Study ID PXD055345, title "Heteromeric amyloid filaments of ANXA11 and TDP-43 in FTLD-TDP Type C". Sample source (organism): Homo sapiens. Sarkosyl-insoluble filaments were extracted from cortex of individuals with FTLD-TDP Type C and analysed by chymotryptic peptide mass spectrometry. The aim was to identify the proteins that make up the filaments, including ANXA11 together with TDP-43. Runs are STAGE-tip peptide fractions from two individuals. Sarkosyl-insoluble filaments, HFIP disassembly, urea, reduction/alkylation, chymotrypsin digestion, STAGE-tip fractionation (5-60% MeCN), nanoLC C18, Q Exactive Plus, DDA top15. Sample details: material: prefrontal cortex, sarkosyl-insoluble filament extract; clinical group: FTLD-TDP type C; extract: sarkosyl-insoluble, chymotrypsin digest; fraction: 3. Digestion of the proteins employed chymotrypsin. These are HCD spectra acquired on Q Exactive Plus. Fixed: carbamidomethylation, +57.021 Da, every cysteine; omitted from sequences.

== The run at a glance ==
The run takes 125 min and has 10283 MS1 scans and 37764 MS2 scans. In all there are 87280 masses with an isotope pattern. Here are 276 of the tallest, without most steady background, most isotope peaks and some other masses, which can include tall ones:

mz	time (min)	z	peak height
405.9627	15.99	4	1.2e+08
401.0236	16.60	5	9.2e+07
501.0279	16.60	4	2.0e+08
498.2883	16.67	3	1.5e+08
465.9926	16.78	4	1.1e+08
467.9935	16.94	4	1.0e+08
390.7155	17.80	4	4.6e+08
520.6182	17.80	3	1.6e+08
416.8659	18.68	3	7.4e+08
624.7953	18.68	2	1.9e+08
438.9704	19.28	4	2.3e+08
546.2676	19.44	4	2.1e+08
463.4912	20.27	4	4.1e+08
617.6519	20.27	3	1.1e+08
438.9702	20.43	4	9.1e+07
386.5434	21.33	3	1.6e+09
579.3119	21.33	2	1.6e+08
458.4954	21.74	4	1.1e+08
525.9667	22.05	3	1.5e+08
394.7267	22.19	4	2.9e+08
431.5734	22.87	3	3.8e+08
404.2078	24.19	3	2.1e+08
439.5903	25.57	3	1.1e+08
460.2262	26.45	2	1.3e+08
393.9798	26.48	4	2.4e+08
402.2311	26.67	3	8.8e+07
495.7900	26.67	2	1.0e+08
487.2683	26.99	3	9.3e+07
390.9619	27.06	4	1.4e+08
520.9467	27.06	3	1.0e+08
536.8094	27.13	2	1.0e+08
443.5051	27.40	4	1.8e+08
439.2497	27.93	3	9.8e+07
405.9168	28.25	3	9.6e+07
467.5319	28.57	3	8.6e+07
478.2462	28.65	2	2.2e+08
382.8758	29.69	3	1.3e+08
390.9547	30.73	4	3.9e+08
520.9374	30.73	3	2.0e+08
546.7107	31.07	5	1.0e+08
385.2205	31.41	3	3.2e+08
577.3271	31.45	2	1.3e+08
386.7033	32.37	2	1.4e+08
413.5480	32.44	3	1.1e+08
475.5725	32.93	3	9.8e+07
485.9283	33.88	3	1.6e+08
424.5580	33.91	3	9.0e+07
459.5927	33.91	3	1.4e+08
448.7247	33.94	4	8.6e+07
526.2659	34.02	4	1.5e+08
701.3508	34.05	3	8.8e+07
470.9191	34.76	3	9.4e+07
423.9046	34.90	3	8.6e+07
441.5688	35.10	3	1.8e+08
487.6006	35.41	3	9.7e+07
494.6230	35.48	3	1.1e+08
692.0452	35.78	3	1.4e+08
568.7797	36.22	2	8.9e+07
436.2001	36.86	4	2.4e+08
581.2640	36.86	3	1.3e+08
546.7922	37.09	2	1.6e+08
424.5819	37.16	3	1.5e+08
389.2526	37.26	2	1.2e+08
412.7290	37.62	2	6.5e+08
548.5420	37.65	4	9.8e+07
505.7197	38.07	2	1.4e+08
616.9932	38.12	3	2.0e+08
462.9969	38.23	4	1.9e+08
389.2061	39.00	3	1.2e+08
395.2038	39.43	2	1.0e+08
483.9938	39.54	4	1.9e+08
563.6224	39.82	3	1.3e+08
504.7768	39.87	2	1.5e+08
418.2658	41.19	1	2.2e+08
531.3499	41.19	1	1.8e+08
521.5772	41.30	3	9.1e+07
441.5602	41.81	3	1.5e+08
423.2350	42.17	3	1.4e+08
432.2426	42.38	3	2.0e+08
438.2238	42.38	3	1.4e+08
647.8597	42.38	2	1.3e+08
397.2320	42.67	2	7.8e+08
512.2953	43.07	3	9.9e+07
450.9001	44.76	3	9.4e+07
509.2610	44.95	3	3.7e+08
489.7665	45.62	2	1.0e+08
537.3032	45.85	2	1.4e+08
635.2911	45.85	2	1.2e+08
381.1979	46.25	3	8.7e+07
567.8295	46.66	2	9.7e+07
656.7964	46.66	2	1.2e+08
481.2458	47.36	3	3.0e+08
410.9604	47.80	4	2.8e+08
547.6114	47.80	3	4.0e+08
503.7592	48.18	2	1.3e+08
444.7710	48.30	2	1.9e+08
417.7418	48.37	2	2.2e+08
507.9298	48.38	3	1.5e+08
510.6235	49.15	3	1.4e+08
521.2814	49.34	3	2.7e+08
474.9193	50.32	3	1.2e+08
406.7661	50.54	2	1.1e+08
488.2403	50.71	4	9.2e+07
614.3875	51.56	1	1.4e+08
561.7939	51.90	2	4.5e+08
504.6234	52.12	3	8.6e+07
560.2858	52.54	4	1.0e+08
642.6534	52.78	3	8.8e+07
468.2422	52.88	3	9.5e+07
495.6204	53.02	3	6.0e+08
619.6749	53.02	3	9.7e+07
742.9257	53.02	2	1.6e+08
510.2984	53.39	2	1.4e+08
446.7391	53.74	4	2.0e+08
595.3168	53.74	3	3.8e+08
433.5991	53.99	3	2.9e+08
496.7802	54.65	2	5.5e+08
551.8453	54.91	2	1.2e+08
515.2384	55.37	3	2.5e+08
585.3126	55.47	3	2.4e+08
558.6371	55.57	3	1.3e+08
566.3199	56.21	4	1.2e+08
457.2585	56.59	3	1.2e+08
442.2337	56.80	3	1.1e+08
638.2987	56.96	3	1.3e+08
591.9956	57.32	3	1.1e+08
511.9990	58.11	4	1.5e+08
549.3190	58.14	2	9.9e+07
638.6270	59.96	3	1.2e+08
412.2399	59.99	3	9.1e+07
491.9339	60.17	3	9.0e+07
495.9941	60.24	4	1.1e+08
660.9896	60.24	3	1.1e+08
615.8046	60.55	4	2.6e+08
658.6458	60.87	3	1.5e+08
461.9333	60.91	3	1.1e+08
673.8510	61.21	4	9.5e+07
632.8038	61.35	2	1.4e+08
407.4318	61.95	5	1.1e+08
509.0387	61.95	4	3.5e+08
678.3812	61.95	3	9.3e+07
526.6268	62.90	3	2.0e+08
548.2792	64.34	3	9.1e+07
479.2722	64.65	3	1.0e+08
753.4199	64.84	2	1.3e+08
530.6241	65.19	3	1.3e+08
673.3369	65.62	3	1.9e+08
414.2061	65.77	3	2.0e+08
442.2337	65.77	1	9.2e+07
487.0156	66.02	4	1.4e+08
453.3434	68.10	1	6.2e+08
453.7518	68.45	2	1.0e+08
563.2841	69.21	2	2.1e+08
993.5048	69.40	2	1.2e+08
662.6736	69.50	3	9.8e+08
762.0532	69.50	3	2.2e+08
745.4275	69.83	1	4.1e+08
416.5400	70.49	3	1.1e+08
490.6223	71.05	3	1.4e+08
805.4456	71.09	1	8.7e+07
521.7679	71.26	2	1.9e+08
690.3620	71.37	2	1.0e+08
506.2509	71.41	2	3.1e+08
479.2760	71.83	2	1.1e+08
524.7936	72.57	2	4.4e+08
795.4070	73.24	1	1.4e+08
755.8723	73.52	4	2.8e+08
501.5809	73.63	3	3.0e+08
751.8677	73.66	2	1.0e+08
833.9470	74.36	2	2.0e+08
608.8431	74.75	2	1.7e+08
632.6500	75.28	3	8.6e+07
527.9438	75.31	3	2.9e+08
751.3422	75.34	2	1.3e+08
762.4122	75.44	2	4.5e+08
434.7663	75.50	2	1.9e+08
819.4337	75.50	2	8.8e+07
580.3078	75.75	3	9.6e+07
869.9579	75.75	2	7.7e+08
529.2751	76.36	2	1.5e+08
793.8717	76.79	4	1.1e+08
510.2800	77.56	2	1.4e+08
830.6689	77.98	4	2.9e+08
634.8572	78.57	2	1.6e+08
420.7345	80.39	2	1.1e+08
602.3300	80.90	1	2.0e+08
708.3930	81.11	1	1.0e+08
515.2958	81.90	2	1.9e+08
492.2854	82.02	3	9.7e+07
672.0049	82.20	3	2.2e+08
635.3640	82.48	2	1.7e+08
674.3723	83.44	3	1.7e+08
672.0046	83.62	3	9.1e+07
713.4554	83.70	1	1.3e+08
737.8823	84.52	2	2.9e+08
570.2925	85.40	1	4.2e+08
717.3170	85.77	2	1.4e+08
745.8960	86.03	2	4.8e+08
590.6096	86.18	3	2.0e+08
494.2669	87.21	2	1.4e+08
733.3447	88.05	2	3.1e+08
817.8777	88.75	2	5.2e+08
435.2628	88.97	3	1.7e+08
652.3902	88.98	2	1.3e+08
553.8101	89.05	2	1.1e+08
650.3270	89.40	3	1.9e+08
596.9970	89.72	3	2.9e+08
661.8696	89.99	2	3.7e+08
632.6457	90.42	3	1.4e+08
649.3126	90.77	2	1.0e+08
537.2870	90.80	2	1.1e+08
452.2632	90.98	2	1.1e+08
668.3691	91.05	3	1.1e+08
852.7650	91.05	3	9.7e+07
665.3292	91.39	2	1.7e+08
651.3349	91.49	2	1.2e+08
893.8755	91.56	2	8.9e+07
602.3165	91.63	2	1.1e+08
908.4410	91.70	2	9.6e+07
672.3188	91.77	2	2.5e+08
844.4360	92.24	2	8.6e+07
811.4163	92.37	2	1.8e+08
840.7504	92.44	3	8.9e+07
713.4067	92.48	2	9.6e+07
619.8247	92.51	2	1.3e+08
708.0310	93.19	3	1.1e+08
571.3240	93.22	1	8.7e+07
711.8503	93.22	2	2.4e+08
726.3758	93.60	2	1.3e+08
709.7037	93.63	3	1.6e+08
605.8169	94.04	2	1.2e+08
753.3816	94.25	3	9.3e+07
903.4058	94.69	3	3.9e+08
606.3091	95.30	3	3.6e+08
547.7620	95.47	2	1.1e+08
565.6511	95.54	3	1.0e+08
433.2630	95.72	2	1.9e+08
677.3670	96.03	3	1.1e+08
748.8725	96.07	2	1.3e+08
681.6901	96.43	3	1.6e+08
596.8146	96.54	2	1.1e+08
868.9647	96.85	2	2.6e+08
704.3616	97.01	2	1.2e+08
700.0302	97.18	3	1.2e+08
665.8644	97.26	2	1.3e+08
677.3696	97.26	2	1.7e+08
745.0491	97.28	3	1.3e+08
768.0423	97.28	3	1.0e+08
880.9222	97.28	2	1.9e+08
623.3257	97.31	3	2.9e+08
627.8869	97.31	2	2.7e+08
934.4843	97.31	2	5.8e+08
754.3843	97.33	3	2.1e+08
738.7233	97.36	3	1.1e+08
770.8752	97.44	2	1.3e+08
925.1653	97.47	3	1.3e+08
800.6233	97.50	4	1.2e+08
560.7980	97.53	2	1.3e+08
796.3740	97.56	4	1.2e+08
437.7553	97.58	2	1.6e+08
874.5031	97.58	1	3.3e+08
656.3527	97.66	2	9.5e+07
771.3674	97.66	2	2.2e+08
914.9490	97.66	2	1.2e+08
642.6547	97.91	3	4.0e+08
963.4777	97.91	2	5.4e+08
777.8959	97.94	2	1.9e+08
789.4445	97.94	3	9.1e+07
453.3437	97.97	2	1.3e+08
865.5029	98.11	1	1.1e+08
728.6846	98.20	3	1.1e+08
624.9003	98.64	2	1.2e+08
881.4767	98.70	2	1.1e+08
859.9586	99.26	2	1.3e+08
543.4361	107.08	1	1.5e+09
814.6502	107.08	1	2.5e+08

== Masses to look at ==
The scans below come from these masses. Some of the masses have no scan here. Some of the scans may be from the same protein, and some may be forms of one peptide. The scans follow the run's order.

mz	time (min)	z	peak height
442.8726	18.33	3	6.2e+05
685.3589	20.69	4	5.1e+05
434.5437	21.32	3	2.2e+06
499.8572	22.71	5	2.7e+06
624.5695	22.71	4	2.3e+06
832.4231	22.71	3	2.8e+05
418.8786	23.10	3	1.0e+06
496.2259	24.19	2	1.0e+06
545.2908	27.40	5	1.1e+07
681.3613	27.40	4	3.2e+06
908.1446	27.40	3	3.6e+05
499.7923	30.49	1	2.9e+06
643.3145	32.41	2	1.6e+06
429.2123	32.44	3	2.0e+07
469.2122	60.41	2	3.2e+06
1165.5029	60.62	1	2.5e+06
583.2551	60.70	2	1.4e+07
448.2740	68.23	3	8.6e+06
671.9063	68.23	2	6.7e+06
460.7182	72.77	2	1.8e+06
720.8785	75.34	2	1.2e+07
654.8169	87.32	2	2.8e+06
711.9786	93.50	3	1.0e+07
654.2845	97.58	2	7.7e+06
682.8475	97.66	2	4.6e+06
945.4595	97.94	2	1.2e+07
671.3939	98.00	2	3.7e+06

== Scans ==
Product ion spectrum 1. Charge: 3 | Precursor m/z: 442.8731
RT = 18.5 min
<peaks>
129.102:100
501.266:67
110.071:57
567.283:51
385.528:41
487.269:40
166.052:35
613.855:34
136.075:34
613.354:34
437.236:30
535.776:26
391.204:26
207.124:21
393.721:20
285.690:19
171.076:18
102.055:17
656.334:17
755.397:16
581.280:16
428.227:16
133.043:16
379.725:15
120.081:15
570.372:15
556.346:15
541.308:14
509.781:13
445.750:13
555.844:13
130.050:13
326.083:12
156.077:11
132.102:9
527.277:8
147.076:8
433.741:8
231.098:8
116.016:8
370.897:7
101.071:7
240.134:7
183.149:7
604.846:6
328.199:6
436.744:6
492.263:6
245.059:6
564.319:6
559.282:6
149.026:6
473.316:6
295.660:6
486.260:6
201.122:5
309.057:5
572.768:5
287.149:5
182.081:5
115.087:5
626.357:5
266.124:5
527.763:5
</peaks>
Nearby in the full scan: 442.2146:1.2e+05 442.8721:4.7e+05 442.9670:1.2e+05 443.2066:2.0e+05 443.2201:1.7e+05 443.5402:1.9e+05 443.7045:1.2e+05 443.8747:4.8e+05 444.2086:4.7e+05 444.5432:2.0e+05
Ions assigned: 166.052: y1 +M(+15.99), 326.083: y2 +C, 295.660: b4^2, 393.721: b6^2 +PV, 437.236: b7^2 +S, 501.266: b8^2 +Q, 581.280: b9^2 +C, 102.055: y1-CH4SO, 287.149: b4-NH3^2, 428.227: b7-H2O^2, 492.263: b8-H2O^2, 572.768: b9-NH3^2, 101.071: imm(Q), 133.043: imm(C(cam)), 136.075: imm(Y)
Rank 1: RYRNPVSQCM(+15.99) [0.99]
From: TAR DNA-binding protein 43 (TARDBP, Q13148)

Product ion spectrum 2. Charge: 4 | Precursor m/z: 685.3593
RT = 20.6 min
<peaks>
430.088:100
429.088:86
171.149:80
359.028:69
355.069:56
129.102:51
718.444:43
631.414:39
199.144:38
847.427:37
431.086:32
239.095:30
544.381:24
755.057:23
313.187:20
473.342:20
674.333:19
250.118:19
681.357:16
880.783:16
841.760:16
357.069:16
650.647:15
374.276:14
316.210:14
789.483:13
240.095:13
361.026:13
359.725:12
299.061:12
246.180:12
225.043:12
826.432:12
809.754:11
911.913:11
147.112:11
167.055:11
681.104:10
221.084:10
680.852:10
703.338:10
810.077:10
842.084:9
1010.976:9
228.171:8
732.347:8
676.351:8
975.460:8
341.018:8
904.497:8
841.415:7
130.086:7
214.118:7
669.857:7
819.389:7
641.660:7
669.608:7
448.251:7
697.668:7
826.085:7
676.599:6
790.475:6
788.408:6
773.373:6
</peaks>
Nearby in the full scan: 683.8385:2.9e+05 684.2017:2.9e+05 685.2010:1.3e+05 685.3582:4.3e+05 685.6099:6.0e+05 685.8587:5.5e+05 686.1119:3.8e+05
Ions assigned: 147.112: y1 +K, 246.180: y2 +V, 374.276: y3 +K, 473.342: y4 +V, 544.381: y5 +A, 631.414: y6 +S, 316.210: y6^2, 718.444: y7 +S, 359.725: y7^2, 789.483: y8 +A, 904.497: y9 +D, 641.660: y17^3, 755.057: y20^3 +PKD, 847.427: y22^3 +NY, 199.144: b2 +VV, 313.187: b3 +N, 448.251: b11^3, 975.460: b16^2, 650.647: b16^3, 1010.976: b17^2 +A, 674.333: b17^3, 703.338: b18^3 +S, 732.347: b19^3 +S, 129.102: y1-H2O, 130.086: y1-NH3, 228.171: y2-H2O, 171.149: a2, 680.852: parent-H2O^4, 681.104: parent-NH3^4, 214.118: int. VN, 681.357: parent-NH3^4 13C
Rank 1: VVNYPKDNKRKM(+15.99)DETDASSAVKVK [0.98]
From: TAR DNA-binding protein 43 (TARDBP, Q13148)

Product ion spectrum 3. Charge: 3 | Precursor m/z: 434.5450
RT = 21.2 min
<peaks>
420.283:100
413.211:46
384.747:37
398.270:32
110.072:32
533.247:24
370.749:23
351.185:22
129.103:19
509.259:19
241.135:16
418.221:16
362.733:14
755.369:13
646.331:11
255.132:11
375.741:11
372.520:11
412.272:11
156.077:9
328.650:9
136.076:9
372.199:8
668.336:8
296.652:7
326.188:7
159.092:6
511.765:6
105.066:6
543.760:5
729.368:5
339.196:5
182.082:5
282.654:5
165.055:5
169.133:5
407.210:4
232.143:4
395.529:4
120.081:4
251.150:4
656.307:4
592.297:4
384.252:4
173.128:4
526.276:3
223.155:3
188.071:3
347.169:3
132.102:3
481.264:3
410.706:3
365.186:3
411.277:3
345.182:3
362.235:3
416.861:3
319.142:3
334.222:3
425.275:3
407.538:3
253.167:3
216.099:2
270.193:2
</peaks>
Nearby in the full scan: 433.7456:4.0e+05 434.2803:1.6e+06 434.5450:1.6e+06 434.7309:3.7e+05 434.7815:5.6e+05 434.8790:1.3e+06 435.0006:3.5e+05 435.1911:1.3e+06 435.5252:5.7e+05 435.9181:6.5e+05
Ions assigned: 418.221: y3 +GRW, 533.247: y4 +D, 646.331: y5 +I, 216.099: b2 +SQ, 372.199: b3 +R, 509.259: b4 +H, 255.132: b4^2, 328.650: b5^2 +M(+15.99), 729.368: y6-CH4SO, 592.297: b5-CH4SO, 481.264: a4, 413.211: parent-CH4SO^3, 110.072: imm(H), 159.092: imm(W)
Rank 1: SQRHM(+15.99)IDGRW [0.99]
From: TAR DNA-binding protein 43 (TARDBP, Q13148)

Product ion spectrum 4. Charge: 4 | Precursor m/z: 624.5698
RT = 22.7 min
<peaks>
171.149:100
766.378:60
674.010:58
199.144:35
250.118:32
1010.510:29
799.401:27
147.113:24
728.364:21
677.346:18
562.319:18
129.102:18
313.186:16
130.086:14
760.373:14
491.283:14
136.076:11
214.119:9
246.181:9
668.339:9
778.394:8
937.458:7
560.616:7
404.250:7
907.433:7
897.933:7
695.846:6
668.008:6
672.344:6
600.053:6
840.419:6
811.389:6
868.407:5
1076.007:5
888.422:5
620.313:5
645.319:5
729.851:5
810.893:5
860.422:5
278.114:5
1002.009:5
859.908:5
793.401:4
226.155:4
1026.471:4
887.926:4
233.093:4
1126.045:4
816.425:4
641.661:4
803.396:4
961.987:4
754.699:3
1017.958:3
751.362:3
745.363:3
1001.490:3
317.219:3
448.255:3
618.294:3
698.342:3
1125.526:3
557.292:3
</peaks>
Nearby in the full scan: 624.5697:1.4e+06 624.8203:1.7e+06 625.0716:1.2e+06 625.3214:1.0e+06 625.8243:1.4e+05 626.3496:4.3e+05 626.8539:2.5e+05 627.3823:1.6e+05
Compared with scan 2, this peptide measures about 243.16 Da lighter. The peaks in common include that scan's b2, b3, b11^3, y1 and y2. Shifted by that mass, divided by the ion's charge: that scan's y17^3 to 560.616 (y15^3 here), y20^3 to 674.010 (y18^3 here), y22^3 to 766.378 (y20^3 here).
Ions assigned: 147.113: y1 +K, 246.181: y2 +V, 317.219: y3 +A, 404.250: y4 +S, 491.283: y5 +S, 562.319: y6 +A, 677.346: y7 +D, 778.394: y8 +T, 907.433: y9 +E, 840.419: y15^2, 560.616: y15^3, 897.933: y16^2 +D, 961.987: y17^2 +K, 641.661: y17^3, 1010.510: y18^2 +P, 674.010: y18^3, 728.364: y19^3 +Y, 766.378: y20^3 +N, 799.401: y21^3 +V, 199.144: b2 +VV, 313.186: b3 +N, 816.425: b7, 448.255: b11^3, 645.319: b16^3, 129.102: y1-H2O, 130.086: y1-NH3, 171.149: a2, 620.313: parent-NH3^4, 214.119: int. VN, 226.155: int. PK, 250.118: int. NY-CO, 278.114: int. NY, 136.076: imm(Y)
Rank 1: VVNYPKDNKRKMDETDASSAVK [0.99]
From: TAR DNA-binding protein 43 (TARDBP, Q13148)

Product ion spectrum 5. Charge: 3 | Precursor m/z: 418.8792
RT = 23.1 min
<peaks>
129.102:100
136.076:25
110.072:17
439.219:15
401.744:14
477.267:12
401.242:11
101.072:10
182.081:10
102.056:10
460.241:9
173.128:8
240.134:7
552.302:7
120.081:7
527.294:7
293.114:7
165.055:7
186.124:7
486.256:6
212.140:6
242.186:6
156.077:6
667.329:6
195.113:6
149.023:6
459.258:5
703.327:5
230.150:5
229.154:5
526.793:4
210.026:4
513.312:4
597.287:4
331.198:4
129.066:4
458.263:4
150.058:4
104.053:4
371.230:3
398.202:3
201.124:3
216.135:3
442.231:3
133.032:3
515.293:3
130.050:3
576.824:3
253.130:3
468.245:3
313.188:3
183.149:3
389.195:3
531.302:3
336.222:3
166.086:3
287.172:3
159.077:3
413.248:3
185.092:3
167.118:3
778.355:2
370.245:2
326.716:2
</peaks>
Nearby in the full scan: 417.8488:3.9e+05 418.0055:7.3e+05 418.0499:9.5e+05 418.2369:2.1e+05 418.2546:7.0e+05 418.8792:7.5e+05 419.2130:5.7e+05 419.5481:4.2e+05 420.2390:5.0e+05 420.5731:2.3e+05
Ions assigned: 182.081: y1 +Y, 439.219: y3 +KE, 552.302: y4 +L, 667.329: y5 +D, 398.202: y6^2 +Q, 230.150: b2 +KT, 331.198: b3 +T, 460.241: b4 +E, 703.327: b6 +QD, 293.114: y2-H2O, 778.355: y6-NH3, 389.195: y6-H2O^2, 212.140: b2-H2O, 313.188: b3-H2O, 442.231: b4-H2O, 371.230: int. LKE, 486.256: int. DLKE, 101.072: imm(Q), 102.056: imm(E), 136.076: imm(Y)
Rank 1: KTTEQDLKEY [0.99]
From: TAR DNA-binding protein 43 (TARDBP, Q13148)

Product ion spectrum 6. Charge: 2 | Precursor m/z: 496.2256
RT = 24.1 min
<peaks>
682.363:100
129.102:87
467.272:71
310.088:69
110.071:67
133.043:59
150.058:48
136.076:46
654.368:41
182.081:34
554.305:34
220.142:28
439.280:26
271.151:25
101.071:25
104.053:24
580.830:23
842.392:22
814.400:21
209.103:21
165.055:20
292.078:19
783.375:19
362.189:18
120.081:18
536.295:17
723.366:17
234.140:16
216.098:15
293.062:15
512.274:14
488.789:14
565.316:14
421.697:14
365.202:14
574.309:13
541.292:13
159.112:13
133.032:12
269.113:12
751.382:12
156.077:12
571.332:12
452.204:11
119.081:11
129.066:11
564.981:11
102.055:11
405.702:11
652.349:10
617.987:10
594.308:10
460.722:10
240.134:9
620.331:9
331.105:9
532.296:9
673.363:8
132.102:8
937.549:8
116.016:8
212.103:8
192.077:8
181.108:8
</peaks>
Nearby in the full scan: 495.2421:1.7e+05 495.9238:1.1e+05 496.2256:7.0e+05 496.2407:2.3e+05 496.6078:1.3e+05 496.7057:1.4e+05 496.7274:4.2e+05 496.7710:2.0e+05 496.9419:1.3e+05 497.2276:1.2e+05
Ions assigned: 150.058: y1 +M, 310.088: y2 +C, 271.151: b2 +RN, 467.272: b4 +PV, 234.140: b4^2, 554.305: b5 +S, 682.363: b6 +Q, 842.392: b7 +C, 421.697: b7^2, 292.078: y2-H2O, 536.295: b5-H2O, 439.280: a4, 654.368: a6, 814.400: a7, 101.071: imm(Q), 104.053: imm(M), 133.043: imm(C(cam))
Rank 1: RNPVSQCM [0.99]
From: TAR DNA-binding protein 43 (TARDBP, Q13148)

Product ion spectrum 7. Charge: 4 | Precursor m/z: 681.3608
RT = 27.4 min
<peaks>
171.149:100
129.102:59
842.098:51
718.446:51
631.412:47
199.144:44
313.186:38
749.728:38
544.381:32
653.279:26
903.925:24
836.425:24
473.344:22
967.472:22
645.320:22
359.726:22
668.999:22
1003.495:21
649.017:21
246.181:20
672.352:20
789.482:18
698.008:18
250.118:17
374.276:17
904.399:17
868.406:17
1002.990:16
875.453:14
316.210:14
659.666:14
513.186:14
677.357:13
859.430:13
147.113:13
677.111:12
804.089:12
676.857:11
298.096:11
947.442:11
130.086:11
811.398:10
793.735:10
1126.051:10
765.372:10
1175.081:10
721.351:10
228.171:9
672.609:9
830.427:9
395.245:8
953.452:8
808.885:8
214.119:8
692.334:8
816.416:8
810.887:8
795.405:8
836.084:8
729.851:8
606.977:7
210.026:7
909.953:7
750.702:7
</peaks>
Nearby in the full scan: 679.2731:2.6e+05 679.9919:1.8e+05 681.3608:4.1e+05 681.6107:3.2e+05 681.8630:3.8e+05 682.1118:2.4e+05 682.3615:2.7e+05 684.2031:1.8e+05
Compared with scan 2, this peptide measures about 15.99 Da lighter. Shared peaks include that scan's y3, y4, y5, y6, y6^2, y7, y7^2 and y8. Moved by the same mass, divided by the ion's charge: scan 2's b16^2 to 967.472, b16^3 to 645.320, b17^2 to 1002.990, b17^3 to 668.999, b18^3 to 698.008.
Ions assigned: 147.113: y1 +K, 246.181: y2 +V, 374.276: y3 +K, 473.344: y4 +V, 544.381: y5 +A, 631.412: y6 +S, 316.210: y6^2, 718.446: y7 +S, 359.726: y7^2, 789.482: y8 +A, 395.245: y8^2, 749.728: y20^3, 804.089: y21^3 +Y, 842.098: y22^3 +N, 199.144: b2 +VV, 313.186: b3 +N, 859.430: b14^2, 909.953: b15^2 +T, 606.977: b15^3, 967.472: b16^2 +D, 645.320: b16^3, 1002.990: b17^2 +A, 668.999: b17^3, 698.008: b18^3 +S, 750.702: b20^3 +SA, 1175.081: b21^2 +V, 129.102: y1-H2O, 130.086: y1-NH3, 228.171: y2-H2O, 171.149: a2, 676.857: parent-H2O^4, 214.119: int. VN, 677.111: parent-H2O^4 13C, 677.357: parent-H2O^4 13C2, 1003.495: b17^2 13C
Rank 1: VVNYPKDNKRKMDETDASSAVKVK [0.99]
From: TAR DNA-binding protein 43 (TARDBP, Q13148)

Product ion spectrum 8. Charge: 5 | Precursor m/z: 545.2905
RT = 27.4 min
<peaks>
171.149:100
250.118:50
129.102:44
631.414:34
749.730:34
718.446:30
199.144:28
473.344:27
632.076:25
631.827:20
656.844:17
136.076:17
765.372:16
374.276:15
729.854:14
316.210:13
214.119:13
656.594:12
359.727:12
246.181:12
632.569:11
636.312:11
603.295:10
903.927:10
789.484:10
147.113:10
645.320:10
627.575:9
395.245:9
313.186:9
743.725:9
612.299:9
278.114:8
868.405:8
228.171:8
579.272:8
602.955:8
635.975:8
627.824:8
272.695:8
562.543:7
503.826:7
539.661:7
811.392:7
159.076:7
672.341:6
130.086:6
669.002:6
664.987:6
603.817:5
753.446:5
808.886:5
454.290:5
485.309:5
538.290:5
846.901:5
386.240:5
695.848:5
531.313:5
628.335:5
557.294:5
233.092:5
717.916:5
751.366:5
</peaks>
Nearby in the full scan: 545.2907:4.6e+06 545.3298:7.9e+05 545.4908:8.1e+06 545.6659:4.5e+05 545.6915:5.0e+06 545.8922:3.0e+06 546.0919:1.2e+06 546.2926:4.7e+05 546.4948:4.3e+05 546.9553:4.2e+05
Same neutral mass as scan 7, at another charge and at about the same time. The peaks in common include that scan's y4, y6, y6^2, y7, y7^2, y8, y8^2 and y20^3.
Ions assigned: 147.113: y1 +K, 246.181: y2 +V, 374.276: y3 +K, 473.344: y4 +V, 272.695: y5^2 +A, 631.414: y6 +S, 316.210: y6^2, 718.446: y7 +S, 359.727: y7^2, 789.484: y8 +A, 395.245: y8^2, 749.730: y20^3, 199.144: b2 +VV, 313.186: b3 +N, 645.320: b16^3, 669.002: b17^3 +A, 129.102: y1-H2O, 130.086: y1-NH3, 228.171: y2-H2O, 386.240: y8-H2O^2, 171.149: a2, 159.076: int. AS, 214.119: int. VN, 250.118: int. NY-CO, 278.114: int. NY, 136.076: imm(Y)
Rank 1: VVNYPKDNKRKMDETDASSAVKVK [0.90]
From: TAR DNA-binding protein 43 (TARDBP, Q13148)

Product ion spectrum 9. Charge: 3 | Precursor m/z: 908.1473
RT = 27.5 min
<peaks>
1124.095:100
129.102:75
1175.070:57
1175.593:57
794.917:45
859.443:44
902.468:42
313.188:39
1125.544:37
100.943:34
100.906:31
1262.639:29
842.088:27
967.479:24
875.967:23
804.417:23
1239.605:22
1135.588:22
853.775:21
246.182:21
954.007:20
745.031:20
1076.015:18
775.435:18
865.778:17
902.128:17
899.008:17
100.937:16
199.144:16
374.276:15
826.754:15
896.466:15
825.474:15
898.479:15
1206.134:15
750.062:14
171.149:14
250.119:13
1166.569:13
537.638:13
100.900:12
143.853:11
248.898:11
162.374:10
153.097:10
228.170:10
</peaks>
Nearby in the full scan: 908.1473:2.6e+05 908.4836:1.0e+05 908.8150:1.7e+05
The same neutral mass as scan 8, at another charge and at about the same time. Shared peaks include that scan's b2, b3, y2 and y3.
Ions assigned: 246.182: y2 +VK, 374.276: y3 +K, 954.007: y17^2, 1124.095: y20^2 +PKD, 1262.639: y22^2 +NY, 199.144: b2 +VV, 313.188: b3 +N, 794.917: b13^2, 859.443: b14^2 +E, 967.479: b16^2 +TD, 1125.544: b20^2, 1175.070: b21^2 +V, 129.102: y1-H2O, 228.170: y2-H2O, 1166.569: b21-NH3^2, 171.149: a2, 902.468: parent-NH3^3
Rank 1: VVNYPKDNKRKMDETDASSAVKVK [0.90]
From: TAR DNA-binding protein 43 (TARDBP, Q13148)

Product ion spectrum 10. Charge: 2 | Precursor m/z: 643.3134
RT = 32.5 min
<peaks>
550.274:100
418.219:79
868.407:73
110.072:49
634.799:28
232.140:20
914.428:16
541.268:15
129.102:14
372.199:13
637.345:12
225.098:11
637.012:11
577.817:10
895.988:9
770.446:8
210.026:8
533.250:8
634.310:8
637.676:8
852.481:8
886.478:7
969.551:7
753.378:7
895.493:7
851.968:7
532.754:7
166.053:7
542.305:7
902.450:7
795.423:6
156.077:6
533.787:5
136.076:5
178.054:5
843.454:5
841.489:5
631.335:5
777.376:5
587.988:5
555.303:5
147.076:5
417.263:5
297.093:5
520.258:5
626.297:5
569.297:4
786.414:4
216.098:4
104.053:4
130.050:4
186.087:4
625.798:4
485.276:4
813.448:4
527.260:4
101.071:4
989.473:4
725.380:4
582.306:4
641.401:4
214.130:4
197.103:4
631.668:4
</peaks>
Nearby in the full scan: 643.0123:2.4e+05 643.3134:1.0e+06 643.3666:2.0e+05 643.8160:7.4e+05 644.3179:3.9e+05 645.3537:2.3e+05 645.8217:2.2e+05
Against scan 3, this peptide measures about 16.00 Da lighter. Shared peaks include scan 3's b2, b3, y3 and y4.
Ions assigned: 418.219: y3 +GRW, 533.250: y4 +D, 777.376: y6 +MI, 914.428: y7 +H, 216.098: b2 +SQ, 372.199: b3 +R, 753.378: b6 +HMI, 868.407: b7 +D, 541.268: b9^2 +GR, 527.260: y8-NH3^2, 532.754: b9-NH3^2, 634.310: parent-H2O^2, 634.799: parent-NH3^2, 214.130: int. GR, 101.071: imm(Q), 104.053: imm(M), 110.072: imm(H)
Rank 1: SQRHMIDGRW [0.99]
From: TAR DNA-binding protein 43 (TARDBP, Q13148)

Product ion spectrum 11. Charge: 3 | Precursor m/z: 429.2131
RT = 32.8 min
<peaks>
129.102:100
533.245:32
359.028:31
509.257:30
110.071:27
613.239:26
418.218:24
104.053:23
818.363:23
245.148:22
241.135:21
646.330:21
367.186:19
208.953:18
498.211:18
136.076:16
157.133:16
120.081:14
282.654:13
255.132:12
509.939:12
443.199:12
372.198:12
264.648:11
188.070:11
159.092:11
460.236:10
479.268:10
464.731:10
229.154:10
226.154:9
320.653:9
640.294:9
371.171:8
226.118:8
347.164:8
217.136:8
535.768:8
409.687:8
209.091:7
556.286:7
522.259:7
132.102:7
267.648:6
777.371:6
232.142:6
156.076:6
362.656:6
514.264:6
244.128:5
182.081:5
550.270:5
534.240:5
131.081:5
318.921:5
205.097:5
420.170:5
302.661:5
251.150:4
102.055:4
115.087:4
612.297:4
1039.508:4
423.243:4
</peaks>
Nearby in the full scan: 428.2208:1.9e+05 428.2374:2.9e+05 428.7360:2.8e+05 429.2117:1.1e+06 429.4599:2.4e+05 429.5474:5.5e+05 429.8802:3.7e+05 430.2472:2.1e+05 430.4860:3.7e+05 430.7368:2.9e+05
Same neutral mass as scan 10, in a different charge state and at about the same time. Recurring here: that scan's b3, y3, y4 and y6.
Ions assigned: 205.097: y1 +W, 418.218: y3 +GR, 533.245: y4 +D, 646.330: y5 +I, 777.371: y6 +M, 535.768: y8^2 +RH, 372.198: b3 +SQR, 509.257: b4 +H, 255.132: b4^2, 640.294: b5 +M, 320.653: b5^2, 104.053: imm(M), 110.071: imm(H), 159.092: imm(W)
Rank 1: SQRHMIDGRW [0.99]
From: TAR DNA-binding protein 43 (TARDBP, Q13148)

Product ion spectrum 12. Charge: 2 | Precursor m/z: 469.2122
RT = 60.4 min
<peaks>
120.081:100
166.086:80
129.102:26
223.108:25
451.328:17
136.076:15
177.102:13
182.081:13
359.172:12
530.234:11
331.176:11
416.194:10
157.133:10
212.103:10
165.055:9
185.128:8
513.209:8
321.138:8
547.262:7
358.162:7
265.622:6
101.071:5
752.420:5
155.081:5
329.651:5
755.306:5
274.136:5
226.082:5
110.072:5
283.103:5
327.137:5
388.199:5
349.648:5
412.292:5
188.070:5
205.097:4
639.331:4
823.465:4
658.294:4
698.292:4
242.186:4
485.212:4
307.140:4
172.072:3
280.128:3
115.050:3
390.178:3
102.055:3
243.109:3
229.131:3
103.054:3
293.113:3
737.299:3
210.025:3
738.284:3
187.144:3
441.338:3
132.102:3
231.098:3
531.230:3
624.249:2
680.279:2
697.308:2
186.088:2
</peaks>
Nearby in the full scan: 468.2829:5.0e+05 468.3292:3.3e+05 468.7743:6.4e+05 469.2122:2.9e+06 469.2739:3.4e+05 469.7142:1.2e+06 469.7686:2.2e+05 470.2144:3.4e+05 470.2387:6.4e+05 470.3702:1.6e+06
Ions assigned: 166.086: y1 +F, 223.108: y2 +G, 280.128: y3 +G, 155.081: b2 +PG, 212.103: b3 +G, 359.172: b4 +F, 416.194: b5 +G, 530.234: b6 +N, 658.294: b7 +Q, 205.097: y2-H2O, 390.178: y4-H2O, 513.209: b6-NH3, 697.308: b8-H2O, 698.292: b8-NH3, 755.306: b9-NH3, 331.176: a4, 388.199: a5, 115.050: int. GG, 172.072: int. GN, 186.088: int. QG, 243.109: int. NQ, 101.071: imm(Q), 120.081: imm(F)
Rank 1: PGGFGNQGGF [0.99]
From: TAR DNA-binding protein 43 (TARDBP, Q13148)

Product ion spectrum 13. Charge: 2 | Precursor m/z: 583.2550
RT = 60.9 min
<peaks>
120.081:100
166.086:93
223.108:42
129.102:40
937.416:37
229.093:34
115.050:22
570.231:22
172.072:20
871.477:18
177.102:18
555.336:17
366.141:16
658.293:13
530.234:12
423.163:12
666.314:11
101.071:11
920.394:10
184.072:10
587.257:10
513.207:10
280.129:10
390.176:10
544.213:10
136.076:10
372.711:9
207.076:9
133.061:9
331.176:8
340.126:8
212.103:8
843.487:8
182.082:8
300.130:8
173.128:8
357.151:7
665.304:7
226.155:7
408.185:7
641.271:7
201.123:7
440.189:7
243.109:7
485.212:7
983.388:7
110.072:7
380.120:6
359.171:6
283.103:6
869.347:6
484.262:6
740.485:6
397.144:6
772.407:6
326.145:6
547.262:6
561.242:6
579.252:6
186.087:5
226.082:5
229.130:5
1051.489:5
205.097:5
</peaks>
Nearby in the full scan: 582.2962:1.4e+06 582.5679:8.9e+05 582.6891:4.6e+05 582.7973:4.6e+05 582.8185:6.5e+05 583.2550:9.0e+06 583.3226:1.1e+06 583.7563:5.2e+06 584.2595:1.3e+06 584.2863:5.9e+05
Relative to scan 12, the neutral mass is about 228.09 Da heavier. Shared peaks include scan 12's y1, y2 and y3. Shifted by that mass: scan 12's b3 to 440.189 (b6 here), b4 to 587.257 (b7 here).
Ions assigned: 166.086: y1 +F, 223.108: y2 +G, 280.129: y3 +G, 408.185: y4 +Q, 579.252: y6 +GN, 937.416: y10, 115.050: b2 +GG, 229.093: b3 +N, 326.145: b4 +P, 440.189: b6 +GG, 587.257: b7 +F, 205.097: y2-H2O, 390.176: y4-H2O, 920.394: y10-NH3, 366.141: b5-NH3, 423.163: b6-NH3, 570.231: b7-NH3, 869.347: b10-NH3, 983.388: b12-NH3, 172.072: int. GN, 186.087: int. QG, 212.103: int. NP, 243.109: int. NQ, 300.130: int. GNQ, 357.151: int. GNQG, 359.171: int. PGGF, 530.234: int. PGGFGN, 101.071: imm(Q), 120.081: imm(F)
Rank 1: GGNPGGFGNQGGF [0.99]
From: TAR DNA-binding protein 43 (TARDBP, Q13148)

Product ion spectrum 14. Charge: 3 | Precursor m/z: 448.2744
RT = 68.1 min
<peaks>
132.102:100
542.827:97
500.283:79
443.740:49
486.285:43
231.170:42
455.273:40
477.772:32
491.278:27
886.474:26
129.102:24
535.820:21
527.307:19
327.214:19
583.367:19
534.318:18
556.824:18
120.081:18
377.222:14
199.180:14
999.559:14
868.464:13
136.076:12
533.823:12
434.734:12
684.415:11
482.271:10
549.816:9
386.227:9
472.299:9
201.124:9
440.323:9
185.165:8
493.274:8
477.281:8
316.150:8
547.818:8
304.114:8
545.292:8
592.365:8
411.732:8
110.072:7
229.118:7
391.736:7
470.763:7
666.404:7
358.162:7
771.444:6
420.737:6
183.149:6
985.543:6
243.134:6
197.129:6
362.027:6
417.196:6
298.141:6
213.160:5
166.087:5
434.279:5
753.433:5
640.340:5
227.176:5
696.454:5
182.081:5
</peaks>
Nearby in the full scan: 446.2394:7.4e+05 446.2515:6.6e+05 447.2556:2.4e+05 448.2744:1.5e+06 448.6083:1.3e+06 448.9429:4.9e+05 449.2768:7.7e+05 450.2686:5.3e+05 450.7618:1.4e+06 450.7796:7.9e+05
Ions assigned: 132.102: y1 +L, 231.170: y2 +V, 327.214: b3 +RAV, 455.273: b4 +Q, 583.367: b5 +K, 684.415: b6 +T, 771.444: b7 +S, 386.227: b7^2, 886.474: b8 +D, 443.740: b8^2, 999.559: b9 +L, 500.283: b9^2, 556.824: b10^2 +I, 213.160: y2-H2O, 666.404: b6-H2O, 753.433: b7-H2O, 377.222: b7-H2O^2, 868.464: b8-H2O, 434.734: b8-H2O^2, 491.278: b9-H2O^2, 547.818: b10-H2O^2, 199.180: int. LI-CO, 201.124: int. DL-CO, 227.176: int. LI, 229.118: int. DL, 298.141: int. SDL-H2O, 304.114: int. TSD, 316.150: int. SDL, 417.196: int. TSDL
Rank 1: RAVQKTSDLIVL [0.99]
From: TAR DNA-binding protein 43 (TARDBP, Q13148)

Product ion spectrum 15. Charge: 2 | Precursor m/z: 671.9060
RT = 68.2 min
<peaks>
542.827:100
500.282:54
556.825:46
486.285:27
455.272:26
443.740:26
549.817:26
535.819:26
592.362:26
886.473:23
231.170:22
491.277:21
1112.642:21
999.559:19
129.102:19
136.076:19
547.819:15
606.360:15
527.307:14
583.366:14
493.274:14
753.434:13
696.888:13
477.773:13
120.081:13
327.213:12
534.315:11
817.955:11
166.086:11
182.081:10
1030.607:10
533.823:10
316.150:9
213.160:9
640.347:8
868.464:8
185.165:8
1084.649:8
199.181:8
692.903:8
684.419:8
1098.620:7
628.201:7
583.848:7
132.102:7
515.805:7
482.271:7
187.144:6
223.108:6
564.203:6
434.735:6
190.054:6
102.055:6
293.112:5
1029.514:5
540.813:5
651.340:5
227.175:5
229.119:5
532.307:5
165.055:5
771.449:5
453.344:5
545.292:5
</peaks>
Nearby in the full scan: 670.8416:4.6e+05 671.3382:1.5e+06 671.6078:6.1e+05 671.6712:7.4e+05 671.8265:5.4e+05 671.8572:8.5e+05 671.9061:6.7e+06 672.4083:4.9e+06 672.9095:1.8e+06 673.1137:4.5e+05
The same neutral mass as scan 14, in a different charge state and at about the same time. The peaks in common include scan 14's b7, b8, b8^2, b9, b9^2, b10^2, y1 and y2.
Ions assigned: 132.102: y1 +L, 231.170: y2 +V, 327.213: b3 +RAV, 455.272: b4 +Q, 583.366: b5 +K, 684.419: b6 +T, 771.449: b7 +S, 886.473: b8 +D, 443.740: b8^2, 999.559: b9 +L, 500.282: b9^2, 1112.642: b10 +I, 556.825: b10^2, 606.360: b11^2 +V, 213.160: y2-H2O, 753.434: b7-H2O, 868.464: b8-H2O, 434.735: b8-H2O^2, 491.277: b9-H2O^2, 547.819: b10-H2O^2, 1084.649: a10, 199.181: int. LI-CO, 227.175: int. LI, 229.119: int. DL, 316.150: int. SDL
Rank 1: RAVQKTSDLIVL [0.99]
From: TAR DNA-binding protein 43 (TARDBP, Q13148)

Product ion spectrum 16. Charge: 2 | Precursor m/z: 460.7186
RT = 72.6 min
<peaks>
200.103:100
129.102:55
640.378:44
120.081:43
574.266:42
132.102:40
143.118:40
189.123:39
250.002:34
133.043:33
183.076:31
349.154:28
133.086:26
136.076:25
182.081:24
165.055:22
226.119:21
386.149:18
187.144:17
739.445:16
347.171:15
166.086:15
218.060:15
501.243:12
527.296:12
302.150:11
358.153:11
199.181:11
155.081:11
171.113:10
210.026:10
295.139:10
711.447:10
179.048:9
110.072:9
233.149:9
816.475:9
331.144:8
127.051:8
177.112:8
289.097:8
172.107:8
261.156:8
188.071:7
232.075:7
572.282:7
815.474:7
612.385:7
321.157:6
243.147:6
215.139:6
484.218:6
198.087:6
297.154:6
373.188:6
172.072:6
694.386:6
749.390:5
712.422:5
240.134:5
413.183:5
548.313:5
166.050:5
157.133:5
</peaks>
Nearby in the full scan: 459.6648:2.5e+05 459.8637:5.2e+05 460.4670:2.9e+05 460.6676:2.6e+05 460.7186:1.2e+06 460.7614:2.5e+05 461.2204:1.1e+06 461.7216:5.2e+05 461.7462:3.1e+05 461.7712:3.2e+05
Ions assigned: 132.102: y1 +L, 189.123: y2 +G, 349.154: y3 +C, 574.266: y6 +PGA, 200.103: b2 +AQ, 347.171: b3 +F, 501.243: b5 +PG, 572.282: b6 +A, 171.113: y2-H2O, 331.144: y3-H2O, 183.076: b2-NH3, 484.218: b5-NH3, 172.107: a2, 226.119: int. PGA, 289.097: int. GAC, 302.150: int. FPG, 373.188: int. QFP, 386.149: int. PGAC, 120.081: imm(F), 133.043: imm(C(cam))
Rank 1: AQFPGACGL [0.99]
From: TAR DNA-binding protein 43 (TARDBP, Q13148)

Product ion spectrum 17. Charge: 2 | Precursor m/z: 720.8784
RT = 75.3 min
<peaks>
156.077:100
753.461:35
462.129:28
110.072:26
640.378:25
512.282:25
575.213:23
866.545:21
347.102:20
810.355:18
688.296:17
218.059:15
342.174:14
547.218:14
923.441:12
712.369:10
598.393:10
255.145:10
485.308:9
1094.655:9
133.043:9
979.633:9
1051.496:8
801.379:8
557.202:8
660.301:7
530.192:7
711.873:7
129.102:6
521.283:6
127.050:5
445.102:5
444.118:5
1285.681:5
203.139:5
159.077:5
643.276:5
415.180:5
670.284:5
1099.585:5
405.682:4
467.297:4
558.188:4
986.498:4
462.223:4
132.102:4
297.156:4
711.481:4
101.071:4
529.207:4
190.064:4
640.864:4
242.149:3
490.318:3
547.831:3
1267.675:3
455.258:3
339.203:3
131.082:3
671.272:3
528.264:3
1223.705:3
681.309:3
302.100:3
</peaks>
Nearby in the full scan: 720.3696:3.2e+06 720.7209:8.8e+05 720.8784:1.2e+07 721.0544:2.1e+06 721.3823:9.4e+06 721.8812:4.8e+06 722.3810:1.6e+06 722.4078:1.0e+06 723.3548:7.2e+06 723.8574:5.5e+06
Ions assigned: 156.077: y1 +H, 255.145: y2 +V, 342.174: y3 +S, 455.258: y4 +I, 512.282: y5 +G, 640.378: y6 +K, 753.461: y7 +I, 866.545: y8 +I, 979.633: y9 +L, 490.318: y9^2, 1094.655: y10 +D, 547.831: y10^2, 1223.705: y11 +E, 640.864: y12^2 +G, 218.059: b2 +CG, 347.102: b3 +E, 462.129: b4 +D, 575.213: b5 +L, 688.296: b6 +I, 801.379: b7 +I, 986.498: b9 +KG, 1099.585: b10 +I, 1285.681: b12 +SV, 444.118: b4-H2O, 557.202: b5-H2O, 670.284: b6-H2O, 1267.675: b12-H2O, 133.043: a1, 190.064: a2, 547.218: a5, 660.301: a6, 711.873: parent-H2O^2, 712.369: parent-NH3^2, 302.100: int. GED, 415.180: int. GEDL, 110.072: imm(H)
Rank 1: CGEDLIIKGISVH [0.99]
From: TAR DNA-binding protein 43 (TARDBP, Q13148)

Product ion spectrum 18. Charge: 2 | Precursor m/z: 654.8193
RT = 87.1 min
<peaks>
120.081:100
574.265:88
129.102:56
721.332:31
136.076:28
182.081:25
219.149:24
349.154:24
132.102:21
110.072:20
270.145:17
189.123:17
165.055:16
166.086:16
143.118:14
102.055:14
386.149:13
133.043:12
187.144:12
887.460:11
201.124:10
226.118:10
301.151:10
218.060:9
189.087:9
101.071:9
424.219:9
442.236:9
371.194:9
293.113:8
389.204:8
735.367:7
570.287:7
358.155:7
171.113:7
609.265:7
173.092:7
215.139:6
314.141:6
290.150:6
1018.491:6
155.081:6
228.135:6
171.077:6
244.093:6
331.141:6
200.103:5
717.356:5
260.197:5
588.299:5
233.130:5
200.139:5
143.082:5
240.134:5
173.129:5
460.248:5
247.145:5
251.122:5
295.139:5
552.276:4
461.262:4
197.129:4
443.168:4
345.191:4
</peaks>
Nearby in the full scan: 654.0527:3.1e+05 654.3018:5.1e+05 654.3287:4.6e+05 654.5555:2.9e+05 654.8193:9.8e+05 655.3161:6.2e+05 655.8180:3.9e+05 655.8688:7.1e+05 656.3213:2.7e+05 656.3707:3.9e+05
Relative to scan 16, the neutral mass is about 388.20 Da heavier. Recurring here: scan 16's y1, y2, y3 and y6. Shifted by that mass: that scan's b2 to 588.299 (b6 here), b3 to 735.367 (b7 here).
Ions assigned: 132.102: y1 +L, 189.123: y2 +G, 349.154: y3 +C, 574.265: y6 +PGA, 721.332: y7 +F, 189.087: b2 +ST, 389.204: b4 +VT, 588.299: b6 +AQ, 735.367: b7 +F, 171.113: y2-H2O, 331.141: y3-H2O, 171.077: b2-H2O, 270.145: b3-H2O, 371.194: b4-H2O, 570.287: b6-H2O, 717.356: b7-H2O, 155.081: int. PG, 173.092: int. TA, 173.129: int. TV-CO, 200.103: int. AQ, 201.124: int. TV, 218.060: int. CG, 226.118: int. PGA, 301.151: int. TAQ, 386.149: int. PGAC, 443.168: int. PGACG, 101.071: imm(Q), 120.081: imm(F), 133.043: imm(C(cam))
Rank 1: STVTAQFPGACGL [0.99]
From: TAR DNA-binding protein 43 (TARDBP, Q13148)

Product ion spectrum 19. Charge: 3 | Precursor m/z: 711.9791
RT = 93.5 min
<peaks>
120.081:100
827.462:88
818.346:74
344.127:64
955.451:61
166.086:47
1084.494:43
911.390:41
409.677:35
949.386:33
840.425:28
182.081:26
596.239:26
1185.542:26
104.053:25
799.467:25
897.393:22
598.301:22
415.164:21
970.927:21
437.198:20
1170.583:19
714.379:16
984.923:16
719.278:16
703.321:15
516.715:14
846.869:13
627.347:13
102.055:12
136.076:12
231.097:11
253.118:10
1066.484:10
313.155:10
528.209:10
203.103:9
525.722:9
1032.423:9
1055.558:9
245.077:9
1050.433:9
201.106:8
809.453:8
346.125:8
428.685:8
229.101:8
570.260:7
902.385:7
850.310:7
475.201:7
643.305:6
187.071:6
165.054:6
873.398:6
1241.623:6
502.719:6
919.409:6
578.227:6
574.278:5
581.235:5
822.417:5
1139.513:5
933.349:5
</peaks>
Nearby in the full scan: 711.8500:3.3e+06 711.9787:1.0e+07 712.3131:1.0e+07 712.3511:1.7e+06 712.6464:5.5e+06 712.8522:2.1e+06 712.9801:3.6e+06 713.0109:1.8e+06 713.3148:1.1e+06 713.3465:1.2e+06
Ions assigned: 166.086: y1 +F, 313.155: y2 +F, 598.301: y4 +RE, 840.425: y6 +EL, 955.451: y7 +D, 1084.494: y8 +E, 1185.542: y9 +T, 574.278: b5, 703.321: b6 +E, 818.346: b7 +D, 409.677: b7^2, 949.386: b8 +M, 475.201: b8^2, 1050.433: b9 +T, 525.722: b9^2, 846.869: b14^2, 911.390: b15^2 +E, 984.923: b16^2 +F, 822.417: y6-H2O, 1066.484: y8-H2O, 1032.423: b9-H2O, 516.715: b9-H2O^2, 581.235: b10-H2O^2, 902.385: b15-H2O^2, 203.103: int. TE-CO, 231.097: int. TE, 245.077: int. ED, 346.125: int. TED, 102.055: imm(E), 104.053: imm(M), 120.081: imm(F)
Rank 1: VGRCTEDMTEDELREFF [0.99]
From: TAR DNA-binding protein 43 (TARDBP, Q13148)
Likely interfering peptide: RELLDSLPMDAY (2+, m/z 711.85): 182.081: y1, 253.118: y2, 596.239: y5, 627.347: b5, 714.379: b6, 827.462: b7, 1055.558: b9, 1170.583: b10, 1241.623: b11

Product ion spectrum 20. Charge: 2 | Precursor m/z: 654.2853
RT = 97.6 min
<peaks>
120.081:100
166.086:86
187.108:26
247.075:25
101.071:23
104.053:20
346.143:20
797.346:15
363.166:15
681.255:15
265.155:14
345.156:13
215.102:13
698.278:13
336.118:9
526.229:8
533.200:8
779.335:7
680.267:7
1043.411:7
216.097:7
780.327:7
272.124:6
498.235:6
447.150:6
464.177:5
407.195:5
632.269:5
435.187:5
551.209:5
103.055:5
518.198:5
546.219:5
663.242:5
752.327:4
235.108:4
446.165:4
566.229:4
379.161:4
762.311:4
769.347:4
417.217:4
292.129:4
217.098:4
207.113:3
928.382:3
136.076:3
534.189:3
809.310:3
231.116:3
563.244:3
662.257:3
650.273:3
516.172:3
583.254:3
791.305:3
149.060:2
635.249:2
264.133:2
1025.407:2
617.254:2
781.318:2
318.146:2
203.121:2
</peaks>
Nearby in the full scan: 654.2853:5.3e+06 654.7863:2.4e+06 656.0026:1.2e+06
Ions assigned: 166.086: y1 +F, 265.155: y2 +V, 235.108: b2 +FS, 363.166: b3 +Q, 526.229: b4 +Y, 583.254: b5 +G, 698.278: b6 +D, 797.346: b7 +V, 928.382: b8 +M, 1043.411: b9 +D, 217.098: b2-H2O, 345.156: b3-H2O, 346.143: b3-NH3, 566.229: b5-NH3, 680.267: b6-H2O, 681.255: b6-NH3, 779.335: b7-H2O, 780.327: b7-NH3, 1025.407: b9-H2O, 207.113: a2, 498.235: a4, 769.347: a7, 187.108: int. DV-CO, 203.121: int. VM-CO, 215.102: int. DV, 216.097: int. SQ, 231.116: int. VM, 247.075: int. MD, 264.133: int. QY-CO, 272.124: int. GDV, 292.129: int. QY, 336.118: int. YGD, 379.161: int. SQY, 435.187: int. YGDV, 464.177: int. QYGD, 101.071: imm(Q), 104.053: imm(M), 120.081: imm(F), 136.076: imm(Y)
Rank 1: FSQYGDVMDVF [0.99]
From: TAR DNA-binding protein 43 (TARDBP, Q13148)

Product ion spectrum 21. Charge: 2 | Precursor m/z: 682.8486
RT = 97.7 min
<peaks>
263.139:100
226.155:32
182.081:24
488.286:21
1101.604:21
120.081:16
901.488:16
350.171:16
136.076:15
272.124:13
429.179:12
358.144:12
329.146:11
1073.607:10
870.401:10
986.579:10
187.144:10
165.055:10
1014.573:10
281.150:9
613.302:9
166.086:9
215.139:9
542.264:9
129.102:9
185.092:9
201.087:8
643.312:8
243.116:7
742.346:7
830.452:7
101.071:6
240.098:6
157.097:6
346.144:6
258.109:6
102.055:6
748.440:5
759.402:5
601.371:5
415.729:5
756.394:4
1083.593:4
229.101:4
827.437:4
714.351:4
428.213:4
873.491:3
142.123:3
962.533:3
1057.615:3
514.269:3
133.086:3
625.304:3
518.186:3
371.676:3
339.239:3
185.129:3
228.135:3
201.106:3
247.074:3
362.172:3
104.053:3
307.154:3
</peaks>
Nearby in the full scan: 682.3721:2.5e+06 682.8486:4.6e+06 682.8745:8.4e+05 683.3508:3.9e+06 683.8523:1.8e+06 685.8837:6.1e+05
Ions assigned: 166.086: y1 +F, 263.139: y2 +P, 488.286: y4 +PK, 601.371: y5 +I, 748.440: y6 +F, 962.533: y8 +DV, 272.124: b3 +GDV, 339.239: int. IPK, 346.144: int. DVM, 362.172: int. DVF, 104.053: imm(M), 120.081: imm(F)
Rank 1: GDVMDVFIPKPF [0.99]
From: TAR DNA-binding protein 43 (TARDBP, Q13148)

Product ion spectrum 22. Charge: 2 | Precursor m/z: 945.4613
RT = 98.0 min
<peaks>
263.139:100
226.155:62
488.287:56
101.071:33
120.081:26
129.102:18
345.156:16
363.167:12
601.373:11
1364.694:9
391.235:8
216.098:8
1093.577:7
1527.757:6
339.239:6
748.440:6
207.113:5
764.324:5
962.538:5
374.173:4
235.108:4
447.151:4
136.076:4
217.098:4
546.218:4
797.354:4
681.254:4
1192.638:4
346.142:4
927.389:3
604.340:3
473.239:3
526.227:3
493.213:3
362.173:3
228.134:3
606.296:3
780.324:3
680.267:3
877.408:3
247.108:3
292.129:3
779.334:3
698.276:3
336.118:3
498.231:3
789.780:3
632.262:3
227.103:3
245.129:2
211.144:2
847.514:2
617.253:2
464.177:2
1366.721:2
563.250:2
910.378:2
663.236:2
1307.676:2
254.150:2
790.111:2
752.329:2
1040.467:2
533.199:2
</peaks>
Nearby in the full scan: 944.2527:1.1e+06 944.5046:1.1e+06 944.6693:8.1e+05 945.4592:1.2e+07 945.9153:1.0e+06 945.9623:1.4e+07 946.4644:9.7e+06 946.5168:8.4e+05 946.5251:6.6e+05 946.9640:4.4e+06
Relative to scan 21, the neutral mass is about 525.23 Da heavier. The peaks in common include scan 21's y2, y4, y5, y6 and y8. Shifted by that mass: that scan's b3 to 797.354 (b7 here).
Ions assigned: 263.139: y2 +PF, 391.235: y3 +K, 488.287: y4 +P, 601.373: y5 +I, 748.440: y6 +F, 847.514: y7 +V, 962.538: y8 +D, 1093.577: y9 +M, 1192.638: y10 +V, 1307.676: y11 +D, 1364.694: y12 +G, 1527.757: y13 +Y, 235.108: b2 +FS, 363.167: b3 +Q, 526.227: b4 +Y, 698.276: b6 +GD, 797.354: b7 +V, 245.129: y2-H2O, 217.098: b2-H2O, 345.156: b3-H2O, 346.142: b3-NH3, 680.267: b6-H2O, 681.254: b6-NH3, 779.334: b7-H2O, 780.324: b7-NH3, 910.378: b8-H2O, 207.113: a2, 211.144: int. IP, 216.098: int. SQ, 226.155: int. PK, 292.129: int. QY, 336.118: int. YGD, 339.239: int. IPK, 362.173: int. DVF, 464.177: int. QYGD, 493.213: int. MDVF, 101.071: imm(Q), 120.081: imm(F), 136.076: imm(Y)
Rank 1: FSQYGDVMDVFIPKPF [0.99]
From: TAR DNA-binding protein 43 (TARDBP, Q13148)

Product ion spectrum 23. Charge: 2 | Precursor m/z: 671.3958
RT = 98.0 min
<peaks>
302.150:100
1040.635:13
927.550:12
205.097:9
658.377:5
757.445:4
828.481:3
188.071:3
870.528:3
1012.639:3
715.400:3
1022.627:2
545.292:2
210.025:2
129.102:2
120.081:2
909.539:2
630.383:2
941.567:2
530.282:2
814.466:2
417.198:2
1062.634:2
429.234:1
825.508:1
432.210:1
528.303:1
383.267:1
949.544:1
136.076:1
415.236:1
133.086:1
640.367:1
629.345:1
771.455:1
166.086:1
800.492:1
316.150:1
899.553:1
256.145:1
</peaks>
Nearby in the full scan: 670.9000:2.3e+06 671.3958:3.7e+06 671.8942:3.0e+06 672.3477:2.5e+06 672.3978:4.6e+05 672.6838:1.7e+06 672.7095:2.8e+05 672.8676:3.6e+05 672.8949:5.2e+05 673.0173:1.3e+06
Ions assigned: 205.097: y1 +W, 302.150: y2 +P, 415.236: y3 +L, 432.210: b4, 545.292: b5 +L, 658.377: b6 +I, 757.445: b7 +V, 870.528: b8 +L, 927.550: b9 +G, 1040.635: b10 +L, 640.367: b6-H2O, 909.539: b9-H2O, 1022.627: b10-H2O, 630.383: a6, 899.553: a9, 1012.639: a10, 316.150: int. SDL, 383.267: int. IVLG, 417.198: int. TSDL, 429.234: int. SDLI
Rank 1: KTSDLIVLGLPW [0.99]
From: TAR DNA-binding protein 43 (TARDBP, Q13148)

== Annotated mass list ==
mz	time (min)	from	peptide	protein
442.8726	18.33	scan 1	RYRNPVSQCM(+15.99)	TARDBP
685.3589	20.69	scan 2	VVNYPKDNKRKM(+15.99)DETDASSAVKVK	TARDBP
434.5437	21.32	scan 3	SQRHM(+15.99)IDGRW	TARDBP
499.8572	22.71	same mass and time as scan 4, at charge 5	VVNYPKDNKRKMDETDASSAVK	TARDBP
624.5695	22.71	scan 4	VVNYPKDNKRKMDETDASSAVK	TARDBP
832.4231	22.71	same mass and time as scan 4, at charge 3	VVNYPKDNKRKMDETDASSAVK	TARDBP
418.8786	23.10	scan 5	KTTEQDLKEY	TARDBP
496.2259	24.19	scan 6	RNPVSQCM	TARDBP
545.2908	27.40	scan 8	VVNYPKDNKRKMDETDASSAVKVK	TARDBP
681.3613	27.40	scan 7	VVNYPKDNKRKMDETDASSAVKVK	TARDBP
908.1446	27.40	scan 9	VVNYPKDNKRKMDETDASSAVKVK	TARDBP
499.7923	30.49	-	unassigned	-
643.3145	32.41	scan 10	SQRHMIDGRW	TARDBP
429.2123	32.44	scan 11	SQRHMIDGRW	TARDBP
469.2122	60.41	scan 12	PGGFGNQGGF	TARDBP
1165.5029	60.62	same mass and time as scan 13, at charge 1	GGNPGGFGNQGGF	TARDBP
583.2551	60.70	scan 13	GGNPGGFGNQGGF	TARDBP
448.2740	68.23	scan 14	RAVQKTSDLIVL	TARDBP
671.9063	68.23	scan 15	RAVQKTSDLIVL	TARDBP
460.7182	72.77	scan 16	AQFPGACGL	TARDBP
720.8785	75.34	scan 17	CGEDLIIKGISVH	TARDBP
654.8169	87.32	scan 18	STVTAQFPGACGL	TARDBP
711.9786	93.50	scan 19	VGRCTEDMTEDELREFF	TARDBP
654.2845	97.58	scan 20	FSQYGDVMDVF	TARDBP
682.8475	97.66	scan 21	GDVMDVFIPKPF	TARDBP
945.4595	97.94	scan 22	FSQYGDVMDVFIPKPF	TARDBP
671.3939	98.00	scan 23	KTSDLIVLGLPW	TARDBP

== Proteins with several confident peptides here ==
- Scans 1, 2, 3, 4, 5, 6, 7, 8, 9, 10, 11, 12, 13, 14, 15, 16, 17, 18, 19, 20, 21, 22 and 23: 17 peptides of TAR DNA-binding protein 43 (TARDBP, Q13148). These scans cover residues 29-51, 74-123, 163-172, 195-226, 244-256 and 277-289 of its 414 residues.